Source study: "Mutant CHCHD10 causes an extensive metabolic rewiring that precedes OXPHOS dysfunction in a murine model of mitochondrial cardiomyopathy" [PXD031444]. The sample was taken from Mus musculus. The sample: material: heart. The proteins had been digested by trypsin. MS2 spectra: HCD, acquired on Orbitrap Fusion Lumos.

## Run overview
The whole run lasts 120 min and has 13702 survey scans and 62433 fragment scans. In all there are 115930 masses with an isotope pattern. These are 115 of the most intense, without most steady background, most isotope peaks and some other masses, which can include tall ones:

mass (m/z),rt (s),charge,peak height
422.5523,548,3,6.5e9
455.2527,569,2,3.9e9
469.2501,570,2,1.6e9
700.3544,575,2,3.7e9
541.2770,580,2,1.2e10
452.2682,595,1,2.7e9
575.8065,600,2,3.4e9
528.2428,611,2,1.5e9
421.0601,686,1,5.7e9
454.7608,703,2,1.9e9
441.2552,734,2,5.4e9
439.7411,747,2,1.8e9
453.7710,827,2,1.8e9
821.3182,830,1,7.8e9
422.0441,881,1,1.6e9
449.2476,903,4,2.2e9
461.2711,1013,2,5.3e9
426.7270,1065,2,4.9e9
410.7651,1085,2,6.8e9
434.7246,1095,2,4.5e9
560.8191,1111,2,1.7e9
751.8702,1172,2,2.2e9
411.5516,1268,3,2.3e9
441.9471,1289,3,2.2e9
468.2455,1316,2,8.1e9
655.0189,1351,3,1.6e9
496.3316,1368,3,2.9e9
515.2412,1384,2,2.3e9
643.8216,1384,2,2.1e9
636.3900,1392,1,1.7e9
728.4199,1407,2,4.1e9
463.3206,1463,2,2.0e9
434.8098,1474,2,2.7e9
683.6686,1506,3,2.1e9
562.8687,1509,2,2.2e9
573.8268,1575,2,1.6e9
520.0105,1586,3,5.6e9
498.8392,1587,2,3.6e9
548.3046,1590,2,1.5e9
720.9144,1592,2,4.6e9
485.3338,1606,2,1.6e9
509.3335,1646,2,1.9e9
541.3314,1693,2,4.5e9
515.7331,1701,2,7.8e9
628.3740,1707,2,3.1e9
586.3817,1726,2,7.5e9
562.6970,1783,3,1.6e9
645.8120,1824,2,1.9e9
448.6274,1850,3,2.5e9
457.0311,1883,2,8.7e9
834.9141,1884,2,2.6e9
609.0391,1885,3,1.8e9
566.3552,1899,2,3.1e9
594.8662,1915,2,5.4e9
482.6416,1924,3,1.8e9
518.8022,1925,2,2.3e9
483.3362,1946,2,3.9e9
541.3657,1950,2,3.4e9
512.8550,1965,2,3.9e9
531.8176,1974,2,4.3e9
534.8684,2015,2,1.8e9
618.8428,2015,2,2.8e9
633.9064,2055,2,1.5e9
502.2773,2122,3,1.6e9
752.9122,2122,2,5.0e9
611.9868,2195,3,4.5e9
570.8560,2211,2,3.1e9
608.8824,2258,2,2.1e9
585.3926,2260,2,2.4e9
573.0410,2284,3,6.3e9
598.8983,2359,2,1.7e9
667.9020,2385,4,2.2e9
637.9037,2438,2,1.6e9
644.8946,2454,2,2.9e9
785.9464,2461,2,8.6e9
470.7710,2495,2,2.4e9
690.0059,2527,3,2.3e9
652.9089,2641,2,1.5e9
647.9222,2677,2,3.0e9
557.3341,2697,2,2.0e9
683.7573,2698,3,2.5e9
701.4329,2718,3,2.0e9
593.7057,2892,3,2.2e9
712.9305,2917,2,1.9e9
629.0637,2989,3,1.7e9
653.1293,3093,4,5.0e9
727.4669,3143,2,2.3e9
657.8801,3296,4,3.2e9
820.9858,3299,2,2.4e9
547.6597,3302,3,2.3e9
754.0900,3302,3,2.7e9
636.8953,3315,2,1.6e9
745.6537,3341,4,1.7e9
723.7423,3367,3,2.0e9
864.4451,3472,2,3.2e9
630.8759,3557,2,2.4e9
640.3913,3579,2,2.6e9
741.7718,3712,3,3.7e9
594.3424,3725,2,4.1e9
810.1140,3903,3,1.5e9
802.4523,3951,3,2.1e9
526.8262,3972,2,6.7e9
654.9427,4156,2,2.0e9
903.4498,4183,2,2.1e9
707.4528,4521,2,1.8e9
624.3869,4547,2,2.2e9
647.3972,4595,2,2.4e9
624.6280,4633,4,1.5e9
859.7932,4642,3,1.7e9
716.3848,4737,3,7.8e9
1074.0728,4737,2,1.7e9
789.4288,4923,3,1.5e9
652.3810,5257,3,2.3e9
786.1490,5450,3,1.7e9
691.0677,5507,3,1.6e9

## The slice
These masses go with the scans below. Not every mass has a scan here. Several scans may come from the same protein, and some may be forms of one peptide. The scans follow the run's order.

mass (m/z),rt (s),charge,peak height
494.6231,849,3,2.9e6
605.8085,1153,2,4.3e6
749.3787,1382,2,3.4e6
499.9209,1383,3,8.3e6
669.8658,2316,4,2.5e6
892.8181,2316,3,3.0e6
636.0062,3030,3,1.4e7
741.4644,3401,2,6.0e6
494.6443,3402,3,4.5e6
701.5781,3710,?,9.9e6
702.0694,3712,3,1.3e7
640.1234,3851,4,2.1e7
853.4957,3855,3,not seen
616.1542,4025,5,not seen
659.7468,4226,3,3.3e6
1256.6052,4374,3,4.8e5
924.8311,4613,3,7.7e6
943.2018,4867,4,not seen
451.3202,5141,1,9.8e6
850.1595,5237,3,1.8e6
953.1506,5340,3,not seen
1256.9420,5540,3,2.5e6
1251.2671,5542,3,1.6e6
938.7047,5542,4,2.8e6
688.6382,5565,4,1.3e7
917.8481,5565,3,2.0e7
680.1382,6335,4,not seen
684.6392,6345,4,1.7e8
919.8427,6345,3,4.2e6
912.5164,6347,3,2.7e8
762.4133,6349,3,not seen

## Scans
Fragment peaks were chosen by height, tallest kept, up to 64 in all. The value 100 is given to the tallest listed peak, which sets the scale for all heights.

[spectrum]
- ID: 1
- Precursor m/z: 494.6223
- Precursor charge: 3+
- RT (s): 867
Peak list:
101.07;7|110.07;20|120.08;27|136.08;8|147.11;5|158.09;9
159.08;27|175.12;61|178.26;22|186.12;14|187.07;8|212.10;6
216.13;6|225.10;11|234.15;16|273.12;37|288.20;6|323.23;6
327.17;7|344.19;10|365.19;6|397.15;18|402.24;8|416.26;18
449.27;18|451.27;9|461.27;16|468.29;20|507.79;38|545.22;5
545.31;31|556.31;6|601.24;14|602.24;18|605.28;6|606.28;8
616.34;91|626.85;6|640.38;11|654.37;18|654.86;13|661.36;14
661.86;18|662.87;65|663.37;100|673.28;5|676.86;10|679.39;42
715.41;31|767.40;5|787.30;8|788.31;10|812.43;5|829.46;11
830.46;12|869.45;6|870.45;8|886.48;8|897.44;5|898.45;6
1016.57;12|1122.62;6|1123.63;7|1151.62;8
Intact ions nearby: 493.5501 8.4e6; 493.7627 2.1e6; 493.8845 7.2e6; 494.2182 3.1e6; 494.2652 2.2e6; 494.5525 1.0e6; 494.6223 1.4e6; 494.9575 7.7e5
Matches:
* [TMTpro]-GSPTRPNPPVR (99%)
Source protein: Dihydropyrimidinase-related protein 3 (Dpysl3, Q62188)
Matched peaks:
* 158.09 = y1-NH3
* 175.12 = y1
* 186.12 = y3++
* 402.24 = b5++
* 449.27 = b2
* 451.27 = y4-NH3
* 468.29 = y4
* 507.79 = b7++
* 556.31 = b8++
* 679.39 = y6
* 1016.57 = y9-NH3

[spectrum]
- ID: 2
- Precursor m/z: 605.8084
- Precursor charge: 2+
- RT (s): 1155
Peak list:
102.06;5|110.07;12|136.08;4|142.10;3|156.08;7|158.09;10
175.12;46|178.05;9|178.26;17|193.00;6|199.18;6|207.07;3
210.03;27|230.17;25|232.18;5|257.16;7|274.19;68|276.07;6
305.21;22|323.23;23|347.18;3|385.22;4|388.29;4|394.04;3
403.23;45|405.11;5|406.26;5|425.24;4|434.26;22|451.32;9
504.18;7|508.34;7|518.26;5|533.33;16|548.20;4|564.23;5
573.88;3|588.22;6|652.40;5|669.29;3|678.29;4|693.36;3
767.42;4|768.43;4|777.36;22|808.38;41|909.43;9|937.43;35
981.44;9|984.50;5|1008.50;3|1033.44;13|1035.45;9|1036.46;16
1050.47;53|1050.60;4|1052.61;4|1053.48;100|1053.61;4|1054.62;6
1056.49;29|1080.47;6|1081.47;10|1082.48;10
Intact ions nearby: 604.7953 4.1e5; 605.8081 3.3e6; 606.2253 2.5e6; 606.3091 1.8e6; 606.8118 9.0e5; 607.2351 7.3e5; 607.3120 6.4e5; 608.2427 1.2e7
Matches:
* [TMTpro]-EVC[Carbamidomethyl]DEVR (99%)
Source protein: Serine hydroxymethyltransferase, mitochondrial (Shmt2, Q9CZN7)
Matched peaks:
* 102.06 = imm(E)
* 158.09 = y1-NH3
* 175.12 = y1
* 257.16 = y2-NH3
* 274.19 = y2
* 305.21 = tag ion
* 385.22 = y3-H2O
* 403.23 = y3
* 405.11 = int. C[Carbamidomethyl]DE
* 406.26 = a1
* 434.26 = b1
* 504.18 = int. VC[Carbamidomethyl]DE
* 518.26 = y4
* 533.33 = b2
* 678.29 = y5
* 693.36 = b3
* 777.36 = y6
* 808.38 = b4
* 909.43 = a5
* 937.43 = b5

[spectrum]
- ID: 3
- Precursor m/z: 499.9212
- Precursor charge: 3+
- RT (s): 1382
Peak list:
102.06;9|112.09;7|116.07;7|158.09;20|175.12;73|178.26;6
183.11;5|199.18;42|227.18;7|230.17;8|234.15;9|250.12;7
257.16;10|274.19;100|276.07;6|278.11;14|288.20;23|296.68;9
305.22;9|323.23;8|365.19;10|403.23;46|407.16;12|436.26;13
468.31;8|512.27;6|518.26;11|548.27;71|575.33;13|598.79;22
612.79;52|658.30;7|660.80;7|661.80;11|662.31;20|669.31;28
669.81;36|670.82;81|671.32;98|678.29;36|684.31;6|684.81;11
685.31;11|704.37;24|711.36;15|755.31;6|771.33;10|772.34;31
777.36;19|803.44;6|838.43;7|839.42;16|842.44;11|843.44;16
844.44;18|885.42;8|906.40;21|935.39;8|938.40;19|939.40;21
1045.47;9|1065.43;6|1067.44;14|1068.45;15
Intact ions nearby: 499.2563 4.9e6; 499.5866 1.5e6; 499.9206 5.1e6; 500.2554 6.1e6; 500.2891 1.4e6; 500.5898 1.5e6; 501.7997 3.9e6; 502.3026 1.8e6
Compared with scan 2, the neutral mass is about 287.14 Da heavier. Recurring here: that scan's y1, y2, y3, y4, y5 and y6.
Matches:
* [TMTpro]-MREVC[Carbamidomethyl]DEVR (99%)
Source protein: Serine hydroxymethyltransferase, mitochondrial (Shmt2, Q9CZN7)
Matched peaks:
* 102.06 = imm(E)
* 112.09 = imm(R-NH3)
* 158.09 = y1-NH3
* 175.12 = y1
* 257.16 = y2-NH3
* 274.19 = y2
* 276.07 = int. C[Carbamidomethyl]D
* 296.68 = b2++
* 305.22 = tag ion
* 403.23 = y3
* 436.26 = b1
* 518.26 = y4
* 548.27 = b6++
* 575.33 = b2-NH3
* 612.79 = b7++
* 678.29 = y5
* 704.37 = b3-NH3
* 777.36 = y6
* 803.44 = b4-NH3
* 906.40 = y7
* 1045.47 = y8-NH3

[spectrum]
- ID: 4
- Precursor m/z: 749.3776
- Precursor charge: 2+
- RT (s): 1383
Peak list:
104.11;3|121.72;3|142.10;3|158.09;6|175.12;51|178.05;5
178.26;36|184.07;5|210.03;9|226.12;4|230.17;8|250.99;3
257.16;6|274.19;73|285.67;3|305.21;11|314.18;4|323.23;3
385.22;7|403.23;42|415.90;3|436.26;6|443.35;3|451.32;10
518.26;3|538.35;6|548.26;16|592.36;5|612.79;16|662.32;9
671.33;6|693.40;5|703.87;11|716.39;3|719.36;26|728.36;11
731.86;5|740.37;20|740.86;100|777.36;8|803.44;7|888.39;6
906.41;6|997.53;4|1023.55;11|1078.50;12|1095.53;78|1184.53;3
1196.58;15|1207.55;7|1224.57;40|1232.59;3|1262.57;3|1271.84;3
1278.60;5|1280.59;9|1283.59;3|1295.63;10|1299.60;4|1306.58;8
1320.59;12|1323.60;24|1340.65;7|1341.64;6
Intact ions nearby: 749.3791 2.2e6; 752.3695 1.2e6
The same neutral mass as scan 3, in a different charge state and at about the same time. The peaks in common include scan 3's b6++, b7++, y1, y2, y3, y4, y6 and y7.
Matches:
* [TMTpro]-MREVC[Carbamidomethyl]DEVR (99%)
Source protein: Serine hydroxymethyltransferase, mitochondrial (Shmt2, Q9CZN7)
Matched peaks:
* 158.09 = y1-NH3
* 175.12 = y1
* 257.16 = y2-NH3
* 274.19 = y2
* 305.21 = tag ion
* 385.22 = y3-H2O
* 403.23 = y3
* 436.26 = b1
* 518.26 = y4
* 548.26 = b6++
* 592.36 = b2
* 612.79 = b7++
* 662.32 = b8++
* 693.40 = a3
* 740.37 = precursor-H2O++
* 740.86 = precursor-NH3++
* 777.36 = y6
* 803.44 = b4-NH3
* 888.39 = y7-H2O
* 906.41 = y7
* 1078.50 = b6-NH3
* 1095.53 = b6
* 1196.58 = a7
* 1207.55 = b7-NH3
* 1224.57 = b7

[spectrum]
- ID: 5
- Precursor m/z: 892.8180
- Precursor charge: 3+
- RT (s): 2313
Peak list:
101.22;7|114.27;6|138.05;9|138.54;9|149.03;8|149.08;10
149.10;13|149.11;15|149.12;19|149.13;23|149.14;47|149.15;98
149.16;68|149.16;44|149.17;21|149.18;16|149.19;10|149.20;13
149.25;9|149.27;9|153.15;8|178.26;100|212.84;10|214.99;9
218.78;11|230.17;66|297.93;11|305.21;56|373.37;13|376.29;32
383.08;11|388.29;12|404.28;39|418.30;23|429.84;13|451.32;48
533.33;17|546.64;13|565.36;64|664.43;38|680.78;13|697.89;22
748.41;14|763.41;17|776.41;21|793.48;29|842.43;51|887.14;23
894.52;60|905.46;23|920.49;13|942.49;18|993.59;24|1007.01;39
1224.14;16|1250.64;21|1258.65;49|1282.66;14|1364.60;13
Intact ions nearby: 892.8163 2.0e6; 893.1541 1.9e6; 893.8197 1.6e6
Matches:
* [TMTpro]-VENEEGK[TMTpro]C[Carbamidomethyl]EVTEVNK[TMTpro] (99%)
Source protein: Activator of 90 kDa heat shock protein ATPase homolog 1 (Ahsa1, Q8BK64)
Matched peaks:
* 305.21 = tag ion
* 376.29 = a1
* 404.28 = b1
* 451.32 = y1
* 533.33 = b2
* 565.36 = y2
* 664.43 = y3
* 697.89 = b7++
* 776.41 = b4
* 793.48 = y4
* 842.43 = b9++
* 887.14 = precursor-NH3+++
* 894.52 = y5
* 905.46 = b5
* 942.49 = b11++
* 993.59 = y6
* 1007.01 = b12++
* 1282.66 = y8

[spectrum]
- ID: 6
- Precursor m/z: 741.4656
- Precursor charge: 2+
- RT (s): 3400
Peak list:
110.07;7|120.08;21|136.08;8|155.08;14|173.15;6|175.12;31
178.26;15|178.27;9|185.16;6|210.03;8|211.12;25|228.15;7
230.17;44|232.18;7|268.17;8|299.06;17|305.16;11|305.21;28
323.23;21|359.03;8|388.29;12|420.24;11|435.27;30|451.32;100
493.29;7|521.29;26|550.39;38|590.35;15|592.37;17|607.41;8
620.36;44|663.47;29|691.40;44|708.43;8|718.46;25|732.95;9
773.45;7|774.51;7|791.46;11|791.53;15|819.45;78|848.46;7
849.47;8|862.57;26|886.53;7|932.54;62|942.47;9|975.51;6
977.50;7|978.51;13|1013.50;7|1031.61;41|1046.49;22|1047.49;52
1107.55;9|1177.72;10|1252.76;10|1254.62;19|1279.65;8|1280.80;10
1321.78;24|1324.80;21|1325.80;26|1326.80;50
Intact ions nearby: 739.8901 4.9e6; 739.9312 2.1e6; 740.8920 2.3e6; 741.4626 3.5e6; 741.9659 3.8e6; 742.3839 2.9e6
Matches:
* [TMTpro]-DTVANILK[TMTpro] (95%)
Source protein: DNA replication ATP-dependent helicase/nuclease DNA2 (Dna2, Q6ZQJ5)
Matched peaks:
* 305.21 = tag ion
* 420.24 = b1
* 451.32 = y1
* 493.29 = a2
* 521.29 = b2
* 592.37 = a3
* 620.36 = b3
* 691.40 = b4
* 732.95 = precursor-NH3++
* 774.51 = y4-NH3
* 791.53 = y4
* 862.57 = y5
* 1031.61 = b7

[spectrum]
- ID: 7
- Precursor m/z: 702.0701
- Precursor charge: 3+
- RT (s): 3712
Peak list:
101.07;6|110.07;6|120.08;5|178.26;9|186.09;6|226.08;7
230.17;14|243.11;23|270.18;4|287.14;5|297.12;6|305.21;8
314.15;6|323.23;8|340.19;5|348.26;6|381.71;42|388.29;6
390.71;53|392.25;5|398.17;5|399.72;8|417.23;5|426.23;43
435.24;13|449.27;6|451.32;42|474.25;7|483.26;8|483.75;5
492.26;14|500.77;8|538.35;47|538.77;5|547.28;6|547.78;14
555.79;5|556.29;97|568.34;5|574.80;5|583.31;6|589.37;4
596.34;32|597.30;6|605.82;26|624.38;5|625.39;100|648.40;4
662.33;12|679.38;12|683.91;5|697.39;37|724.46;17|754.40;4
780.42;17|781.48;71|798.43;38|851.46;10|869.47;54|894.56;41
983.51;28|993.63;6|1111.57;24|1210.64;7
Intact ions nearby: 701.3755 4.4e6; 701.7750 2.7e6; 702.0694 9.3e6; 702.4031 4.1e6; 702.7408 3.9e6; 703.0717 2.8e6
Matches:
* [TMTpro]-SGFTTANQVLGVSSK[TMTpro] (99%)
Source protein: Microsomal triglyceride transfer protein large subunit (Mttp, O08601)
Matched peaks:
* 101.07 = imm(Q)
* 120.08 = imm(F)
* 186.09 = int. AN
* 243.11 = int. NQ
* 270.18 = int. VLG
* 287.14 = int. TAN
* 305.21 = tag ion
* 314.15 = int. ANQ
* 392.25 = b1
* 449.27 = b2
* 451.32 = y1
* 538.35 = y2
* 568.34 = a3
* 596.34 = b3
* 625.39 = y3
* 679.38 = b4-H2O
* 697.39 = b4
* 724.46 = y4
* 780.42 = b5-H2O
* 781.48 = y5
* 798.43 = b5
* 851.46 = b6-H2O
* 869.47 = b6
* 894.56 = y6
* 983.51 = b7
* 993.63 = y7
* 1111.57 = b8
* 1210.64 = b9

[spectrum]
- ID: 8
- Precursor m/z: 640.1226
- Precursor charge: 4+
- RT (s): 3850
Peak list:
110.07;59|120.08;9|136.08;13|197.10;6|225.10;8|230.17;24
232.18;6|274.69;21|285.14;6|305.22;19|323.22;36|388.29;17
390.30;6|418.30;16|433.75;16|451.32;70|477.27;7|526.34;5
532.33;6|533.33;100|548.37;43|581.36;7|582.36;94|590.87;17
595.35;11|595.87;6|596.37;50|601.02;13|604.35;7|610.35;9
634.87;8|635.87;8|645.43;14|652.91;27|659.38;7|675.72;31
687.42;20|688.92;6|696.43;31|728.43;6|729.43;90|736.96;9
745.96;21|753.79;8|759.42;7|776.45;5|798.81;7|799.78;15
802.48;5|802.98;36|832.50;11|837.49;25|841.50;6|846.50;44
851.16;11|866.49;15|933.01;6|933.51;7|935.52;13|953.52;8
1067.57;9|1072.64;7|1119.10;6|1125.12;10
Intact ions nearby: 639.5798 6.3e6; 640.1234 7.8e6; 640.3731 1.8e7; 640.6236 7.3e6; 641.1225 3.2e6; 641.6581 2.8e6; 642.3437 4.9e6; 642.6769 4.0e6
Matches:
* [TMTpro]-IDPEK[TMTpro]LSVNSHFMK[TMTpro] (99%)
Source protein: Acyl carrier protein, mitochondrial (Ndufab1, Q9CR21)
Matched peaks:
* 110.07 = imm(H)
* 120.08 = imm(F)
* 197.10 = int. SH-CO
* 225.10 = int. SH
* 285.14 = int. HF
* 305.22 = tag ion
* 390.30 = a1
* 418.30 = b1
* 433.75 = y4++
* 451.32 = y1
* 477.27 = y5++
* 533.33 = b2
* 582.36 = y2
* 596.37 = b5++
* 610.35 = b11+++
* 635.87 = precursor-NH3++++
* 652.91 = b6++
* 659.38 = b12+++
* 675.72 = y12+++
* 687.42 = b7-H2O++
* 696.43 = b7++
* 729.43 = y3
* 736.96 = b8-H2O++
* 745.96 = b8++
* 759.42 = b4
* 802.98 = b9++
* 837.49 = b10-H2O++
* 846.50 = b10++
* 866.49 = y4
* 935.52 = y5-H2O
* 953.52 = y5
* 1067.57 = y6

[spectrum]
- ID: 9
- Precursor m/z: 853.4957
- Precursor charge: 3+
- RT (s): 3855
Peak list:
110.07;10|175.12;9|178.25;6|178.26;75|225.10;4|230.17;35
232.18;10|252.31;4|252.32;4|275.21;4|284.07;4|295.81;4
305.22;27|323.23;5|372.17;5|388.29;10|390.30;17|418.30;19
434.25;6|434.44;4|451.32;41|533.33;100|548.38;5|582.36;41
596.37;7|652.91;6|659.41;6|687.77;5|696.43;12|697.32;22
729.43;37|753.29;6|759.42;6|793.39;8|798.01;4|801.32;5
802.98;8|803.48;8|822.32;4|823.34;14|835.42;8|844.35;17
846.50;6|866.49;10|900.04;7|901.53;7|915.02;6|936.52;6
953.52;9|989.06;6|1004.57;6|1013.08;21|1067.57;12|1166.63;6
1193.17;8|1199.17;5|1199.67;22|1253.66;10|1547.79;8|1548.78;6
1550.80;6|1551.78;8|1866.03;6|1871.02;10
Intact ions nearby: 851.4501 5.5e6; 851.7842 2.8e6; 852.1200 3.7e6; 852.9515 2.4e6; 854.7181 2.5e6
Matches:
* [TMTpro]-IDPEK[TMTpro]LSVNSHFMK[TMTpro] selected as M+1 (99%)
Source protein: Acyl carrier protein, mitochondrial (Ndufab1, Q9CR21)
Matched peaks:
* 110.07 = imm(H)
* 225.10 = int. SH
* 305.22 = tag ion
* 372.17 = int. SHF
* 390.30 = a1
* 418.30 = b1
* 451.32 = y1
* 533.33 = b2
* 582.36 = y2
* 596.37 = b5++
* 652.91 = b6++
* 659.41 = int. PEK[TMTpro]
* 696.43 = b7++
* 729.43 = y3
* 759.42 = b4
* 802.98 = b9++
* 803.48 = b9++ M+1
* 846.50 = b10++
* 866.49 = y4
* 900.04 = y10++
* 915.02 = b11++
* 953.52 = y5
* 1004.57 = y12-NH3++
* 1013.08 = y12++
* 1067.57 = y6
* 1166.63 = y7
* 1253.66 = y8

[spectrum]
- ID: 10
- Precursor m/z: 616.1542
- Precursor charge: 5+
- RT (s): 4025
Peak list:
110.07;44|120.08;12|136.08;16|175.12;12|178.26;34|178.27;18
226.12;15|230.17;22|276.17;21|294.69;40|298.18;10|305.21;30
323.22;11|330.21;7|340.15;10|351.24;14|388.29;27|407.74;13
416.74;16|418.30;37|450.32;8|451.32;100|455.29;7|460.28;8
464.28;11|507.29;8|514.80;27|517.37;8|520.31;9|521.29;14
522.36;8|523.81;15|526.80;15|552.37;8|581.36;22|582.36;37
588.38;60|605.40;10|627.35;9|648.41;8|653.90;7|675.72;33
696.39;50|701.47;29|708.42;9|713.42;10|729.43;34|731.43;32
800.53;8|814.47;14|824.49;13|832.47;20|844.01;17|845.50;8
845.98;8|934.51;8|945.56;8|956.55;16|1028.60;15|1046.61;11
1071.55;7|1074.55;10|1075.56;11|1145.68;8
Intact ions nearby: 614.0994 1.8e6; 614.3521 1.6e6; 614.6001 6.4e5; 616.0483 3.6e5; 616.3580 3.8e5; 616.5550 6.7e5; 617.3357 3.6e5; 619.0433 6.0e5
Relative to scan 8, this peptide measures about 519.27 Da heavier. Recurring here: that scan's y1, y2, y3 and y12+++. Moved by the same mass, divided by the ion's charge: that scan's b12+++ to 832.47 (b16+++ here).
Matches:
* LYDK[TMTpro]IDPEK[TMTpro]LSVNSHFMK[TMTpro] (70%)
* anything else (30%)
Source protein: Acyl carrier protein, mitochondrial (Ndufab1, Q9CR21), if the peptide is right
Matched peaks:
* 110.07 = imm(H)
* 120.08 = imm(F)
* 136.08 = imm(Y)
* 305.21 = tag ion
* 451.32 = y1
* 460.28 = b5-H2O++
* 526.80 = b6++
* 582.36 = y2
* 675.72 = y12+++
* 729.43 = y3
* 824.49 = b4
* 832.47 = b16+++

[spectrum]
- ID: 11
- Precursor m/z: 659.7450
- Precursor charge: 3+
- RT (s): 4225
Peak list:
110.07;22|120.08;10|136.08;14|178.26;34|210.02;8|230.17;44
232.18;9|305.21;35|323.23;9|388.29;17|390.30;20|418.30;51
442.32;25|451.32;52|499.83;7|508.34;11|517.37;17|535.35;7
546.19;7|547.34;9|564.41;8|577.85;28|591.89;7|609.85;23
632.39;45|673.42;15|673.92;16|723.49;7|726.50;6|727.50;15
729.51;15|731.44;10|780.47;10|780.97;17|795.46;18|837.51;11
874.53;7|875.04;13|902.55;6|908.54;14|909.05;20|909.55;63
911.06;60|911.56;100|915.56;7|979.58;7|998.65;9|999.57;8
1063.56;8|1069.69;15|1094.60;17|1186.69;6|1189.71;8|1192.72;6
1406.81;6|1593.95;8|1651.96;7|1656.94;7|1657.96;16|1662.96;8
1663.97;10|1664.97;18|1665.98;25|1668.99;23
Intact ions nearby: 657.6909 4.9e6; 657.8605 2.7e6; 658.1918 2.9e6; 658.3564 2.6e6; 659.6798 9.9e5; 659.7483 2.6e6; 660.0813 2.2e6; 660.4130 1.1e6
Matches:
* [TMTpro]-IVDYIADK[TMTpro]K[TMTpro] (99%)
Source protein: Acyl carrier protein, mitochondrial (Ndufab1, Q9CR21)
Matched peaks:
* 136.08 = imm(Y)
* 305.21 = tag ion
* 390.30 = a1
* 418.30 = b1
* 442.32 = y2++
* 451.32 = y1
* 499.83 = y3++
* 517.37 = b2
* 535.35 = y4++
* 591.89 = y5++
* 632.39 = b3
* 673.42 = y6++
* 673.92 = y6++ M+1
* 780.47 = y8++
* 780.97 = y8++ M+1
* 795.46 = b4
* 908.54 = b5
* 979.58 = b6
* 998.65 = y3
* 1069.69 = y4
* 1094.60 = b7

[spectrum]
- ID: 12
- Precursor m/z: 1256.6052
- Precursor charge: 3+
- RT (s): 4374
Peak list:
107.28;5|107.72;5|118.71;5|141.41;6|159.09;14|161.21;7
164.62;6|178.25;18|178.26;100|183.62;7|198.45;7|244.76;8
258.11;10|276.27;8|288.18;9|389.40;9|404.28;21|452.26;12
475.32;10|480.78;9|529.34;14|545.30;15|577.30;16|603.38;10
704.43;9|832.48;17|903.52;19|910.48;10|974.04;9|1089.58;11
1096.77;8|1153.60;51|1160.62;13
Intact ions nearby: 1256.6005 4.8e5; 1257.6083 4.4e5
Matches:
* [TMTpro]-VAQTQAGEAAGGWTGQESLSDSDPEM[Oxidation]WELLQR (90%)
Source protein: Serine hydroxymethyltransferase, mitochondrial (Shmt2, Q9CZN7)
Matched peaks:
* 159.09 = imm(W)
* 258.11 = int. AGE
* 404.28 = b1
* 475.32 = b2
* 529.34 = y4
* 603.38 = b3
* 704.43 = b4
* 832.48 = b5
* 903.52 = b6
* 1089.58 = b8
* 1153.60 = y9-CH4SO
* 1160.62 = b9

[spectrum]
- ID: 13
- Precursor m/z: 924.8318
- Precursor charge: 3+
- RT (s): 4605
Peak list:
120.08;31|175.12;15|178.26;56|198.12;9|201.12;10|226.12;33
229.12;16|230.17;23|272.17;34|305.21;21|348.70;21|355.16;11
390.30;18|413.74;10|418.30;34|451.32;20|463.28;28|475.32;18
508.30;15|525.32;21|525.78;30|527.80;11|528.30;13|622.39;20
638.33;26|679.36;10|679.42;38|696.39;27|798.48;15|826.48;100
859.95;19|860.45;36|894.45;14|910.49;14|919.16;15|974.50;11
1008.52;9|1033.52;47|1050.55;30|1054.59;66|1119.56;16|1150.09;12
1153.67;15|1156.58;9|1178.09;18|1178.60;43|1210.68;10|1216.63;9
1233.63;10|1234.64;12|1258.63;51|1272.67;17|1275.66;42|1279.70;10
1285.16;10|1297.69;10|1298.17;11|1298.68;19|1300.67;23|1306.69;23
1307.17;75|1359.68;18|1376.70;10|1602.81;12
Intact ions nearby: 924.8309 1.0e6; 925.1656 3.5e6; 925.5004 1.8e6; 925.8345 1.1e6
Matches:
* [TMTpro]-LGFGFVEVGSVTPQPQEGNPRPR (99%)
Source protein: Dihydroorotate dehydrogenase (quinone), mitochondrial (Dhodh, O35435)
Matched peaks:
* 120.08 = imm(F)
* 175.12 = y1
* 198.12 = int. PQ-CO
* 201.12 = int. VT
* 226.12 = int. PQ
* 229.12 = int. VE
* 272.17 = y2
* 305.21 = tag ion
* 348.70 = y6++
* 355.16 = int. PQE
* 390.30 = a1
* 418.30 = b1
* 475.32 = b2
* 508.30 = y4-NH3
* 525.32 = y4
* 525.78 = y9++
* 622.39 = b3
* 638.33 = y11++
* 679.36 = y6-NH3
* 679.42 = b4
* 696.39 = y6
* 798.48 = a5
* 826.48 = b5
* 859.95 = y16++
* 860.45 = y16++ M+1
* 919.16 = precursor-NH3+++
* 1033.52 = y9-NH3
* 1050.55 = y9
* 1054.59 = b7
* 1178.09 = y22++
* 1178.60 = y10
* 1210.68 = b9
* 1258.63 = y11-NH3
* 1275.66 = y11
* 1279.70 = b10-H2O
* 1359.68 = y12-NH3
* 1376.70 = y12
* 1602.81 = y15-NH3

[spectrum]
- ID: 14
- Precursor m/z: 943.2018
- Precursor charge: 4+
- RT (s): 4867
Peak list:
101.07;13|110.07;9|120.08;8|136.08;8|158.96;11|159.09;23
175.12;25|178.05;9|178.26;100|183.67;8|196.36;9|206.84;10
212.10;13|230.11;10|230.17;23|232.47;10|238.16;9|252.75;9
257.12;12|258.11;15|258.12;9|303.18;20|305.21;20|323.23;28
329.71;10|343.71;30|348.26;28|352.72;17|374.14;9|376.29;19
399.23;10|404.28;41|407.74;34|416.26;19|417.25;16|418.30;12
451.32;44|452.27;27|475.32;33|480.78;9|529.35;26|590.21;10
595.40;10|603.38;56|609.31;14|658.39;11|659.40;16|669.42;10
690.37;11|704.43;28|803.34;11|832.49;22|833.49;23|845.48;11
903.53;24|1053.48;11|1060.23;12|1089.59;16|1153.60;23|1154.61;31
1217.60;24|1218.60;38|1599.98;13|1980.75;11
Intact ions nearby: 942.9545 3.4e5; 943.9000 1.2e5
Matches:
* [TMTpro]-VAQTQAGEAAGGWTGQESLSDSDPEM[Oxidation]WELLQR selected as M+2 (65%)
* [TMTpro]-VAQTQAGEAAGGWTGQESLSDSDPEMW[Oxidation]ELLQR selected as M+2 (15%)
* anything else (20%)
Source protein: Serine hydroxymethyltransferase, mitochondrial (Shmt2, Q9CZN7), if the peptide is right
Matched peaks (top candidate):
* 101.07 = imm(Q)
* 159.09 = imm(W)
* 175.12 = y1
* 257.12 = int. QAG
* 258.11 = int. AGE
* 303.18 = y2
* 305.21 = tag ion
* 374.14 = int. PEM[Oxidation]
* 376.29 = a1
* 404.28 = b1
* 416.26 = y3
* 475.32 = b2
* 529.35 = y4
* 603.38 = b3
* 609.31 = y9++
* 658.39 = y5
* 659.40 = y5 M+1
* 704.43 = b4
* 832.49 = b5
* 833.49 = b5 M+1
* 903.53 = b6
* 1089.59 = b8
* 1153.60 = y9-CH4SO
* 1154.61 = y9-CH4SO M+1
* 1217.60 = y9
* 1218.60 = y9 M+1

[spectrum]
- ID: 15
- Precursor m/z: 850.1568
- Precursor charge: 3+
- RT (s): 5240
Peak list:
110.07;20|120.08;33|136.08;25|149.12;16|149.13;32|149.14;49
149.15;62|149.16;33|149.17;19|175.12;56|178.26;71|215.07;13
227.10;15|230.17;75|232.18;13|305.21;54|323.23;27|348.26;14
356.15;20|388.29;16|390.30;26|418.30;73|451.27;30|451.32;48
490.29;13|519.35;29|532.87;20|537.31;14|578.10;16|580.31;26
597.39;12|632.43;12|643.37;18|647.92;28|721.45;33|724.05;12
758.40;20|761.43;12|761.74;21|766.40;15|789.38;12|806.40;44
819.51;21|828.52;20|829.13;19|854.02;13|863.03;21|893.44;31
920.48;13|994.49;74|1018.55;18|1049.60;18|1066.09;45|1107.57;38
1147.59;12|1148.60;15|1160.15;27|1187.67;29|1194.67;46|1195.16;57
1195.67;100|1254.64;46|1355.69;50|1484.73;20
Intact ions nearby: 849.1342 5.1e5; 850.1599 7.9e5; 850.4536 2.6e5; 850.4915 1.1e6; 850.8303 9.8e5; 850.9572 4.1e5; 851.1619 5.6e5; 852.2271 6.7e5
Matches:
* [TMTpro]-ITLK[TMTpro]ETFLTSPEELYR (99%)
Source protein: Activator of 90 kDa heat shock protein ATPase homolog 1 (Ahsa1, Q8BK64)
Matched peaks:
* 120.08 = imm(F)
* 136.08 = imm(Y)
* 175.12 = y1
* 227.10 = int. PE
* 305.21 = tag ion
* 356.15 = int. PEE
* 390.30 = a1
* 418.30 = b1
* 451.27 = y3
* 519.35 = b2
* 532.87 = b4++
* 580.31 = y4
* 597.39 = b5++
* 632.43 = b3
* 647.92 = b6++
* 721.45 = b7++
* 789.38 = y6-NH3
* 806.40 = y6
* 819.51 = b9-H2O++
* 828.52 = b9++
* 863.03 = b10-H2O++
* 893.44 = y7
* 994.49 = y8
* 1049.60 = b13++
* 1066.09 = y15++
* 1107.57 = y9
* 1187.67 = b15++
* 1254.64 = y10
* 1355.69 = y11
* 1484.73 = y12

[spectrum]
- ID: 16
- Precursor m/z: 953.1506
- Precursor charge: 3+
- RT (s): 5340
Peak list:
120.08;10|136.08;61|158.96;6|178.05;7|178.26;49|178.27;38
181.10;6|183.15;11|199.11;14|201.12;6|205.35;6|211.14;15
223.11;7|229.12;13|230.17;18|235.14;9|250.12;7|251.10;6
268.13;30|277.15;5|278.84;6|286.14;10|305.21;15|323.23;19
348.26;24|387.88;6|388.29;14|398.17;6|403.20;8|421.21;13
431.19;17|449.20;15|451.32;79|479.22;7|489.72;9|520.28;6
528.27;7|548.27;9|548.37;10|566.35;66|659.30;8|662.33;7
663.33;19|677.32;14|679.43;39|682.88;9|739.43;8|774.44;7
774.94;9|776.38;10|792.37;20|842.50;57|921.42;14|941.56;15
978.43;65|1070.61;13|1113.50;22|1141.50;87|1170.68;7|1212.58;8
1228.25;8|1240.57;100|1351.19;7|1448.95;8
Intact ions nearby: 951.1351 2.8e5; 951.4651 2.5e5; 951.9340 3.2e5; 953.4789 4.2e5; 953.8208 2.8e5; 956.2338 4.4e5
Matches:
* [TMTpro]-NEDEEGYVPTSYVEVYLDK[TMTpro] (99%)
Source protein: Formin-binding protein 1 (Fnbp1, Q80TY0)
Matched peaks:
* 136.08 = imm(Y)
* 181.10 = int. PT-H2O
* 199.11 = int. PT
* 201.12 = int. VE-CO
* 223.11 = int. SY-CO
* 229.12 = int. VE
* 251.10 = int. SY
* 268.13 = int. PTS-H2O
* 277.15 = int. YL
* 286.14 = int. PTS
* 305.21 = tag ion
* 449.20 = int. EGYV
* 451.32 = y1
* 479.22 = int. SYVE
* 548.27 = int. PTSYV
* 566.35 = y2
* 663.33 = b3
* 677.32 = int. PTSYVE
* 679.43 = y3
* 792.37 = b4
* 842.50 = y4
* 921.42 = b5
* 941.56 = y5
* 978.43 = b6
* 1070.61 = y6
* 1113.50 = a7
* 1141.50 = b7
* 1240.57 = b8

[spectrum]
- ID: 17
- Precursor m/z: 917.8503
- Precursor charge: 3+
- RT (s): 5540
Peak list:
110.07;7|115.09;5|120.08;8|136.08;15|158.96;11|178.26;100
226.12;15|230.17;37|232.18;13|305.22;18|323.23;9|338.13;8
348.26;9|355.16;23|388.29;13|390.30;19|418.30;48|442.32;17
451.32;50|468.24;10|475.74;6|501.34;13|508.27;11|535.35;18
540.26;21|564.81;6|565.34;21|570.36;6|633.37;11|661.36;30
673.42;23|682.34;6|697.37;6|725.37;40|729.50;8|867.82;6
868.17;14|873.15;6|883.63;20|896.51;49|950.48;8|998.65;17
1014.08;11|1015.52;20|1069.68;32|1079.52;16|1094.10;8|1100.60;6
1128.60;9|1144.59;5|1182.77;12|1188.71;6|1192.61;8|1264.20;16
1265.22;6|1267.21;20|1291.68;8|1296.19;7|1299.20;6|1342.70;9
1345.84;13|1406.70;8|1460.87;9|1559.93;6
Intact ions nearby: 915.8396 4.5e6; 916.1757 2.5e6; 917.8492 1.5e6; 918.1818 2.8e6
Relative to scan 11, this peptide measures about 774.32 Da heavier. The peaks in common include scan 11's b1, y1, y2++, y3, y4, y4++ and y6++. Shifted by that mass: scan 11's b2 to 1291.68 (b8 here), b3 to 1406.70 (b9 here).
Matches:
* [TMTpro]-LM[Oxidation]C[Carbamidomethyl]PQEIVDYIADK[TMTpro]K[TMTpro] (99%)
Source protein: Acyl carrier protein, mitochondrial (Ndufab1, Q9CR21)
Matched peaks:
* 136.08 = imm(Y)
* 226.12 = int. PQ
* 305.22 = tag ion
* 355.16 = int. PQE
* 390.30 = a1
* 418.30 = b1
* 442.32 = y2++
* 451.32 = y1
* 468.24 = int. PQEI
* 501.34 = b2-CH4SO
* 535.35 = y4++
* 565.34 = b2
* 661.36 = b3-CH4SO
* 673.42 = y6++
* 682.34 = int. PQEIVD
* 697.37 = a3
* 725.37 = b3
* 883.63 = y2
* 896.51 = precursor-CH4SO+++
* 950.48 = b5
* 998.65 = y3
* 1014.08 = y12++
* 1015.52 = b6-CH4SO
* 1069.68 = y4
* 1079.52 = b6
* 1094.10 = y13++
* 1128.60 = b7-CH4SO
* 1182.77 = y5
* 1192.61 = b7
* 1291.68 = b8
* 1342.70 = b9-CH4SO
* 1345.84 = y6
* 1406.70 = b9
* 1460.87 = y7
* 1559.93 = y8

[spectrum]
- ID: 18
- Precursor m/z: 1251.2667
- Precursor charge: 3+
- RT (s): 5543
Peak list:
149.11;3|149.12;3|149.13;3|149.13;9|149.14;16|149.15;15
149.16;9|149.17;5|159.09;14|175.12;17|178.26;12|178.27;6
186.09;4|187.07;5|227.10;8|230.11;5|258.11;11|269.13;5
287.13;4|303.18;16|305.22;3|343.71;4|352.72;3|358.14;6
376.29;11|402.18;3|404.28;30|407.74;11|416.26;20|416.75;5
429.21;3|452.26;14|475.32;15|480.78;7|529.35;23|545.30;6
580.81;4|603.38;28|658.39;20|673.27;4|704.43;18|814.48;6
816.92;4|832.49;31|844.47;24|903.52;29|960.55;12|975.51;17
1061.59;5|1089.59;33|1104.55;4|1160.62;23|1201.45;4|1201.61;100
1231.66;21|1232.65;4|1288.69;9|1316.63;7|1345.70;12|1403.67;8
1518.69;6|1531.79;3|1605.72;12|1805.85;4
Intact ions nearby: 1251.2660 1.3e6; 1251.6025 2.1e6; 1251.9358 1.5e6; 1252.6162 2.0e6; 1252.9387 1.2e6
Against scan 12, the neutral mass is about 16.02 Da lighter. The peaks in common include scan 12's b2, b3, b4, b5, b6, b8, b9 and y4.
Matches:
* [TMTpro]-VAQTQAGEAAGGWTGQESLSDSDPEMWELLQR (99%)
Source protein: Serine hydroxymethyltransferase, mitochondrial (Shmt2, Q9CZN7)
Matched peaks:
* 159.09 = imm(W)
* 175.12 = y1
* 186.09 = int. GQ
* 187.07 = int. GE
* 227.10 = int. PE
* 230.11 = int. QT
* 258.11 = int. QE
* 269.13 = int. TGQ-H2O
* 287.13 = int. TGQ
* 303.18 = y2
* 305.22 = tag ion
* 358.14 = int. PEM
* 376.29 = a1
* 402.18 = int. GGWT
* 404.28 = b1
* 416.26 = y3
* 429.21 = int. WEL
* 475.32 = b2
* 529.35 = y4
* 603.38 = b3
* 658.39 = y5
* 673.27 = int. PEMWE
* 704.43 = b4
* 814.48 = b5-H2O
* 832.49 = b5
* 844.47 = y6
* 903.52 = b6
* 960.55 = b7
* 975.51 = y7
* 1061.59 = a8
* 1089.59 = b8
* 1104.55 = y8
* 1160.62 = b9
* 1201.61 = y9
* 1231.66 = b10
* 1288.69 = b11
* 1316.63 = y10
* 1345.70 = b12
* 1403.67 = y11
* 1518.69 = y12
* 1531.79 = b13
* 1605.72 = y13
* 1805.85 = y15

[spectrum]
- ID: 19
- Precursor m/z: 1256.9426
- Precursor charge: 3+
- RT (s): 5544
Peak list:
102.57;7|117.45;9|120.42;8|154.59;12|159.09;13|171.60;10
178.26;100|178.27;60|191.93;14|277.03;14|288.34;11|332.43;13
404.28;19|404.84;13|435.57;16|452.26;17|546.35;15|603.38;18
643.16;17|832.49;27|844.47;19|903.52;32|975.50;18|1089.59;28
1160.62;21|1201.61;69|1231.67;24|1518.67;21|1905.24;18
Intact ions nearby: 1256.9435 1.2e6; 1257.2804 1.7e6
Matches:
* [TMTpro]-VAQTQAGEAAGGW[Oxidation]TGQESLSDSDPEMWELLQR selected as M+1 (90%)
Source protein: Serine hydroxymethyltransferase, mitochondrial (Shmt2, Q9CZN7)
Matched peaks:
* 159.09 = imm(W)
* 404.28 = b1
* 603.38 = b3
* 832.49 = b5
* 844.47 = y6
* 903.52 = b6
* 975.50 = y7
* 1089.59 = b8
* 1160.62 = b9
* 1201.61 = y9
* 1231.67 = b10
* 1518.67 = y12

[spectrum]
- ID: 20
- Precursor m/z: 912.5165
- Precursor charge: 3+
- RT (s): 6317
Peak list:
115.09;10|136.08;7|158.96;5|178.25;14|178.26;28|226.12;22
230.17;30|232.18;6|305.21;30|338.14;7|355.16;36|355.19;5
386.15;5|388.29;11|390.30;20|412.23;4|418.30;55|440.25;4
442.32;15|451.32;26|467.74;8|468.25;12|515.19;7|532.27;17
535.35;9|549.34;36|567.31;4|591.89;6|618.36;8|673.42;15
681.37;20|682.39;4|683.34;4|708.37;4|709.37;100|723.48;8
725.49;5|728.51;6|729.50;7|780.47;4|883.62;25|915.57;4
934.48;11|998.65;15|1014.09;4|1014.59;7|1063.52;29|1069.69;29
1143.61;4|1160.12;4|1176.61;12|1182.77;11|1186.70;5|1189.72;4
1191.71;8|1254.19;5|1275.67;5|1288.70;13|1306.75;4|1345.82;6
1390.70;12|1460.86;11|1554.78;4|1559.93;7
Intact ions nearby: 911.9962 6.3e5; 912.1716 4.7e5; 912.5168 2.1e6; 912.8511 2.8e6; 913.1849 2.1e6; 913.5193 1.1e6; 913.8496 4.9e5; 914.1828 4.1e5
Compared with scan 17, the neutral mass is about 16.00 Da lighter. The peaks in common include that scan's y4, y4++, y5, y6, y6++, y7, y8 and y12++. Moved by the same mass: that scan's b2 to 549.34, b3 to 709.37, b5 to 934.48, b6 to 1063.52, b7 to 1176.61.
Matches:
* [TMTpro]-LMC[Carbamidomethyl]PQEIVDYIADK[TMTpro]K[TMTpro] (99%)
Source protein: Acyl carrier protein, mitochondrial (Ndufab1, Q9CR21)
Matched peaks:
* 136.08 = imm(Y)
* 226.12 = int. PQ
* 305.21 = tag ion
* 355.16 = int. PQE
* 386.15 = int. C[Carbamidomethyl]PQ
* 390.30 = a1
* 418.30 = b1
* 442.32 = y2++
* 451.32 = y1
* 468.25 = int. PQEI
* 515.19 = int. C[Carbamidomethyl]PQE
* 535.35 = y4++
* 549.34 = b2
* 567.31 = int. PQEIV
* 591.89 = y5++
* 673.42 = y6++
* 681.37 = a3
* 709.37 = b3
* 780.47 = y8++
* 883.62 = y2
* 934.48 = b5
* 998.65 = y3
* 1014.09 = y12++
* 1014.59 = y12++ M+1
* 1063.52 = b6
* 1069.69 = y4
* 1176.61 = b7
* 1182.77 = y5
* 1275.67 = b8
* 1345.82 = y6
* 1390.70 = b9
* 1460.86 = y7
* 1559.93 = y8

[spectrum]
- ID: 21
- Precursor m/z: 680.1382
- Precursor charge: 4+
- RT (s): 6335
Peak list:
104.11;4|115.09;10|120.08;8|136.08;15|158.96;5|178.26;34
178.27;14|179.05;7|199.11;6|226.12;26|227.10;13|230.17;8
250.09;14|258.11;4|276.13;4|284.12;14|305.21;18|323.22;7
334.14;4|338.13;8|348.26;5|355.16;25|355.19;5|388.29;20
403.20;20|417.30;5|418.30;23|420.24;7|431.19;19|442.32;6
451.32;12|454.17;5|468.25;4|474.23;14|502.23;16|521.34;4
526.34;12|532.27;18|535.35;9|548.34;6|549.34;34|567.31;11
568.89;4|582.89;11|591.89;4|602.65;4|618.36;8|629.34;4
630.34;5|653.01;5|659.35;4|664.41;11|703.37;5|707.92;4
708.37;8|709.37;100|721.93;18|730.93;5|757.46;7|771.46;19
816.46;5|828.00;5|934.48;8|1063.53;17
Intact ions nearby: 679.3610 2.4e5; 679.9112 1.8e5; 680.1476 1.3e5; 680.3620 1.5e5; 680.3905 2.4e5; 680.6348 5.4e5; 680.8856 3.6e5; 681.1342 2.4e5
Matches: unknown

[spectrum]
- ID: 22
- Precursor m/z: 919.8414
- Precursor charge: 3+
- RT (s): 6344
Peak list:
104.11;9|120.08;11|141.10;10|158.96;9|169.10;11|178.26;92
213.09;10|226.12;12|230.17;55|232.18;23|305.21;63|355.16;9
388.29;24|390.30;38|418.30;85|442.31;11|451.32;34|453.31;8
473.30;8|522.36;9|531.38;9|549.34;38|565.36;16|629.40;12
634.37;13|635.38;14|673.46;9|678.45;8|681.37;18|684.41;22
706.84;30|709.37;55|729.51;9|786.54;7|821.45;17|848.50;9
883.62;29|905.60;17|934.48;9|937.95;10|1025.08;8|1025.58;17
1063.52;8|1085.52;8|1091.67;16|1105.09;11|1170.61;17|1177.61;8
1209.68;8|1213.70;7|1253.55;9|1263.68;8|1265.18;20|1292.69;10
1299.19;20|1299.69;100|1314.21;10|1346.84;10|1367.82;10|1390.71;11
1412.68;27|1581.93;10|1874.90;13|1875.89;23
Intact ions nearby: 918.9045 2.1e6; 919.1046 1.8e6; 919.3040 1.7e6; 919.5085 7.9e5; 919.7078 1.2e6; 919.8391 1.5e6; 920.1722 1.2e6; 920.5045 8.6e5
Matches: no reliable match

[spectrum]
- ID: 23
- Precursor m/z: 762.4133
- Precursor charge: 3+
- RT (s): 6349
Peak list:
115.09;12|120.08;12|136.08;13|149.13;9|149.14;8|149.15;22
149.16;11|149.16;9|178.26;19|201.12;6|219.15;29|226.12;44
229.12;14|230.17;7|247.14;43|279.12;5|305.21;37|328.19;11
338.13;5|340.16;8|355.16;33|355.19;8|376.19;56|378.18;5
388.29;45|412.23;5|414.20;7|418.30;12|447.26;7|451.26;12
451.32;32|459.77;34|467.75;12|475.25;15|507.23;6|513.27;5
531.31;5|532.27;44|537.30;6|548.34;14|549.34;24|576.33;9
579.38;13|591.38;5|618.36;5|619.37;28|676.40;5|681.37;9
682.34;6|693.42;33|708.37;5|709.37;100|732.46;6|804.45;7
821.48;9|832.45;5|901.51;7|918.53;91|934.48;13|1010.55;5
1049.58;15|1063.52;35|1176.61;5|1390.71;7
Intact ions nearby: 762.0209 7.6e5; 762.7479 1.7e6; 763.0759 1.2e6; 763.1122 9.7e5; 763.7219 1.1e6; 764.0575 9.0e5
Compared with scan 20, the neutral mass is about 450.31 Da lighter. Recurring here: scan 20's b1, b2, b3, b5, b6, b7, b9 and y1. Shifted by that mass: that scan's y3 to 548.34 (y2 here), y4 to 619.37 (y3 here), y5 to 732.46 (y4 here), y7 to 1010.55 (y6 here).
Matches:
* [TMTpro]-LMC[Carbamidomethyl]PQEIVDYIAD[Dehydrated]K[TMTpro] (90%)
Source protein: Acyl carrier protein, mitochondrial (Ndufab1, Q9CR21)
Matched peaks:
* 136.08 = imm(Y)
* 305.21 = tag ion
* 328.19 = int. IVD
* 355.16 = int. PQE
* 418.30 = b1
* 451.32 = y1
* 531.31 = y2-NH3
* 548.34 = y2
* 549.34 = b2
* 619.37 = y3
* 681.37 = a3
* 682.34 = int. PQEIVD
* 709.37 = b3
* 732.46 = y4
* 934.48 = b5
* 1010.55 = y6
* 1063.52 = b6
* 1176.61 = b7
* 1390.71 = b9

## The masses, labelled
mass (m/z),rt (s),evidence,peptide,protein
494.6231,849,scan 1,[TMTpro]-GSPTRPNPPVR,Dpysl3
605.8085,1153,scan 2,[TMTpro]-EVC[Carbamidomethyl]DEVR,Shmt2
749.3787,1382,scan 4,[TMTpro]-MREVC[Carbamidomethyl]DEVR,Shmt2
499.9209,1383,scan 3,[TMTpro]-MREVC[Carbamidomethyl]DEVR,Shmt2
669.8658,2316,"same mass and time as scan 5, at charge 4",[TMTpro]-VENEEGK[TMTpro]C[Carbamidomethyl]EVTEVNK[TMTpro],Ahsa1
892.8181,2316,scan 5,[TMTpro]-VENEEGK[TMTpro]C[Carbamidomethyl]EVTEVNK[TMTpro],Ahsa1
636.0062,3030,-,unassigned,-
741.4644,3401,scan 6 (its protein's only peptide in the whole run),[TMTpro]-DTVANILK[TMTpro],Dna2 (rests on one peptide)
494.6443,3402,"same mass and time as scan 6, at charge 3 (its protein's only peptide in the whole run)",[TMTpro]-DTVANILK[TMTpro],Dna2 (rests on one peptide)
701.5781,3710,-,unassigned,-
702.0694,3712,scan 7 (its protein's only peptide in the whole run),[TMTpro]-SGFTTANQVLGVSSK[TMTpro],Mttp (rests on one peptide)
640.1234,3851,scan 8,[TMTpro]-IDPEK[TMTpro]LSVNSHFMK[TMTpro],Ndufab1
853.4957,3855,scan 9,[TMTpro]-IDPEK[TMTpro]LSVNSHFMK[TMTpro] selected as M+1,Ndufab1
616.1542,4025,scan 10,LYDK[TMTpro]IDPEK[TMTpro]LSVNSHFMK[TMTpro] (uncertain),"Ndufab1, if the peptide is right"
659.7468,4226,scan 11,[TMTpro]-IVDYIADK[TMTpro]K[TMTpro],Ndufab1
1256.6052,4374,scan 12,[TMTpro]-VAQTQAGEAAGGWTGQESLSDSDPEM[Oxidation]WELLQR,Shmt2
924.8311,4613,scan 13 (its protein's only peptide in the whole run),[TMTpro]-LGFGFVEVGSVTPQPQEGNPRPR,Dhodh (rests on one peptide)
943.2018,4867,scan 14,[TMTpro]-VAQTQAGEAAGGWTGQESLSDSDPEM[Oxidation]WELLQR selected as M+2 (uncertain),"Shmt2, if the peptide is right"
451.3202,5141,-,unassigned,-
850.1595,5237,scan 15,[TMTpro]-ITLK[TMTpro]ETFLTSPEELYR,Ahsa1
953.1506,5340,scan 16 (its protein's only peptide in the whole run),[TMTpro]-NEDEEGYVPTSYVEVYLDK[TMTpro],Fnbp1 (rests on one peptide)
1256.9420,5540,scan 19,[TMTpro]-VAQTQAGEAAGGW[Oxidation]TGQESLSDSDPEMWELLQR selected as M+1,Shmt2
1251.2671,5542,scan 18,[TMTpro]-VAQTQAGEAAGGWTGQESLSDSDPEMWELLQR,Shmt2
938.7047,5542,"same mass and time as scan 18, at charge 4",[TMTpro]-VAQTQAGEAAGGWTGQESLSDSDPEMWELLQR,Shmt2
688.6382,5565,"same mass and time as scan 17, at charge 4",[TMTpro]-LM[Oxidation]C[Carbamidomethyl]PQEIVDYIADK[TMTpro]K[TMTpro],Ndufab1
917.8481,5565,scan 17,[TMTpro]-LM[Oxidation]C[Carbamidomethyl]PQEIVDYIADK[TMTpro]K[TMTpro],Ndufab1
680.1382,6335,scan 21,unassigned,-
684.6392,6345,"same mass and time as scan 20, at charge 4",[TMTpro]-LMC[Carbamidomethyl]PQEIVDYIADK[TMTpro]K[TMTpro],Ndufab1
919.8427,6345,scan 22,unassigned,-
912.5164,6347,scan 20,[TMTpro]-LMC[Carbamidomethyl]PQEIVDYIADK[TMTpro]K[TMTpro],Ndufab1
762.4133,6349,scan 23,[TMTpro]-LMC[Carbamidomethyl]PQEIVDYIAD[Dehydrated]K[TMTpro],Ndufab1

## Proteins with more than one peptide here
- Scans 2, 3, 4, 12, 18 and 19: 3 peptides of Serine hydroxymethyltransferase, mitochondrial (Shmt2, Q9CZN7). These scans cover residues 31-62 and 237-245 of its 504 residues. Scan 14 may belong here too.
- Scans 5 and 15: 2 peptides of Activator of 90 kDa heat shock protein ATPase homolog 1 (Ahsa1, Q8BK64). These scans cover residues 49-63 and 209-224 of its 338 residues.
- Scans 8, 9, 11, 17, 20 and 23: 4 peptides of Acyl carrier protein, mitochondrial (Ndufab1, Q9CR21). These scans cover residues 93-106 and 138-152 of its 156 residues. Scan 10 may belong here too.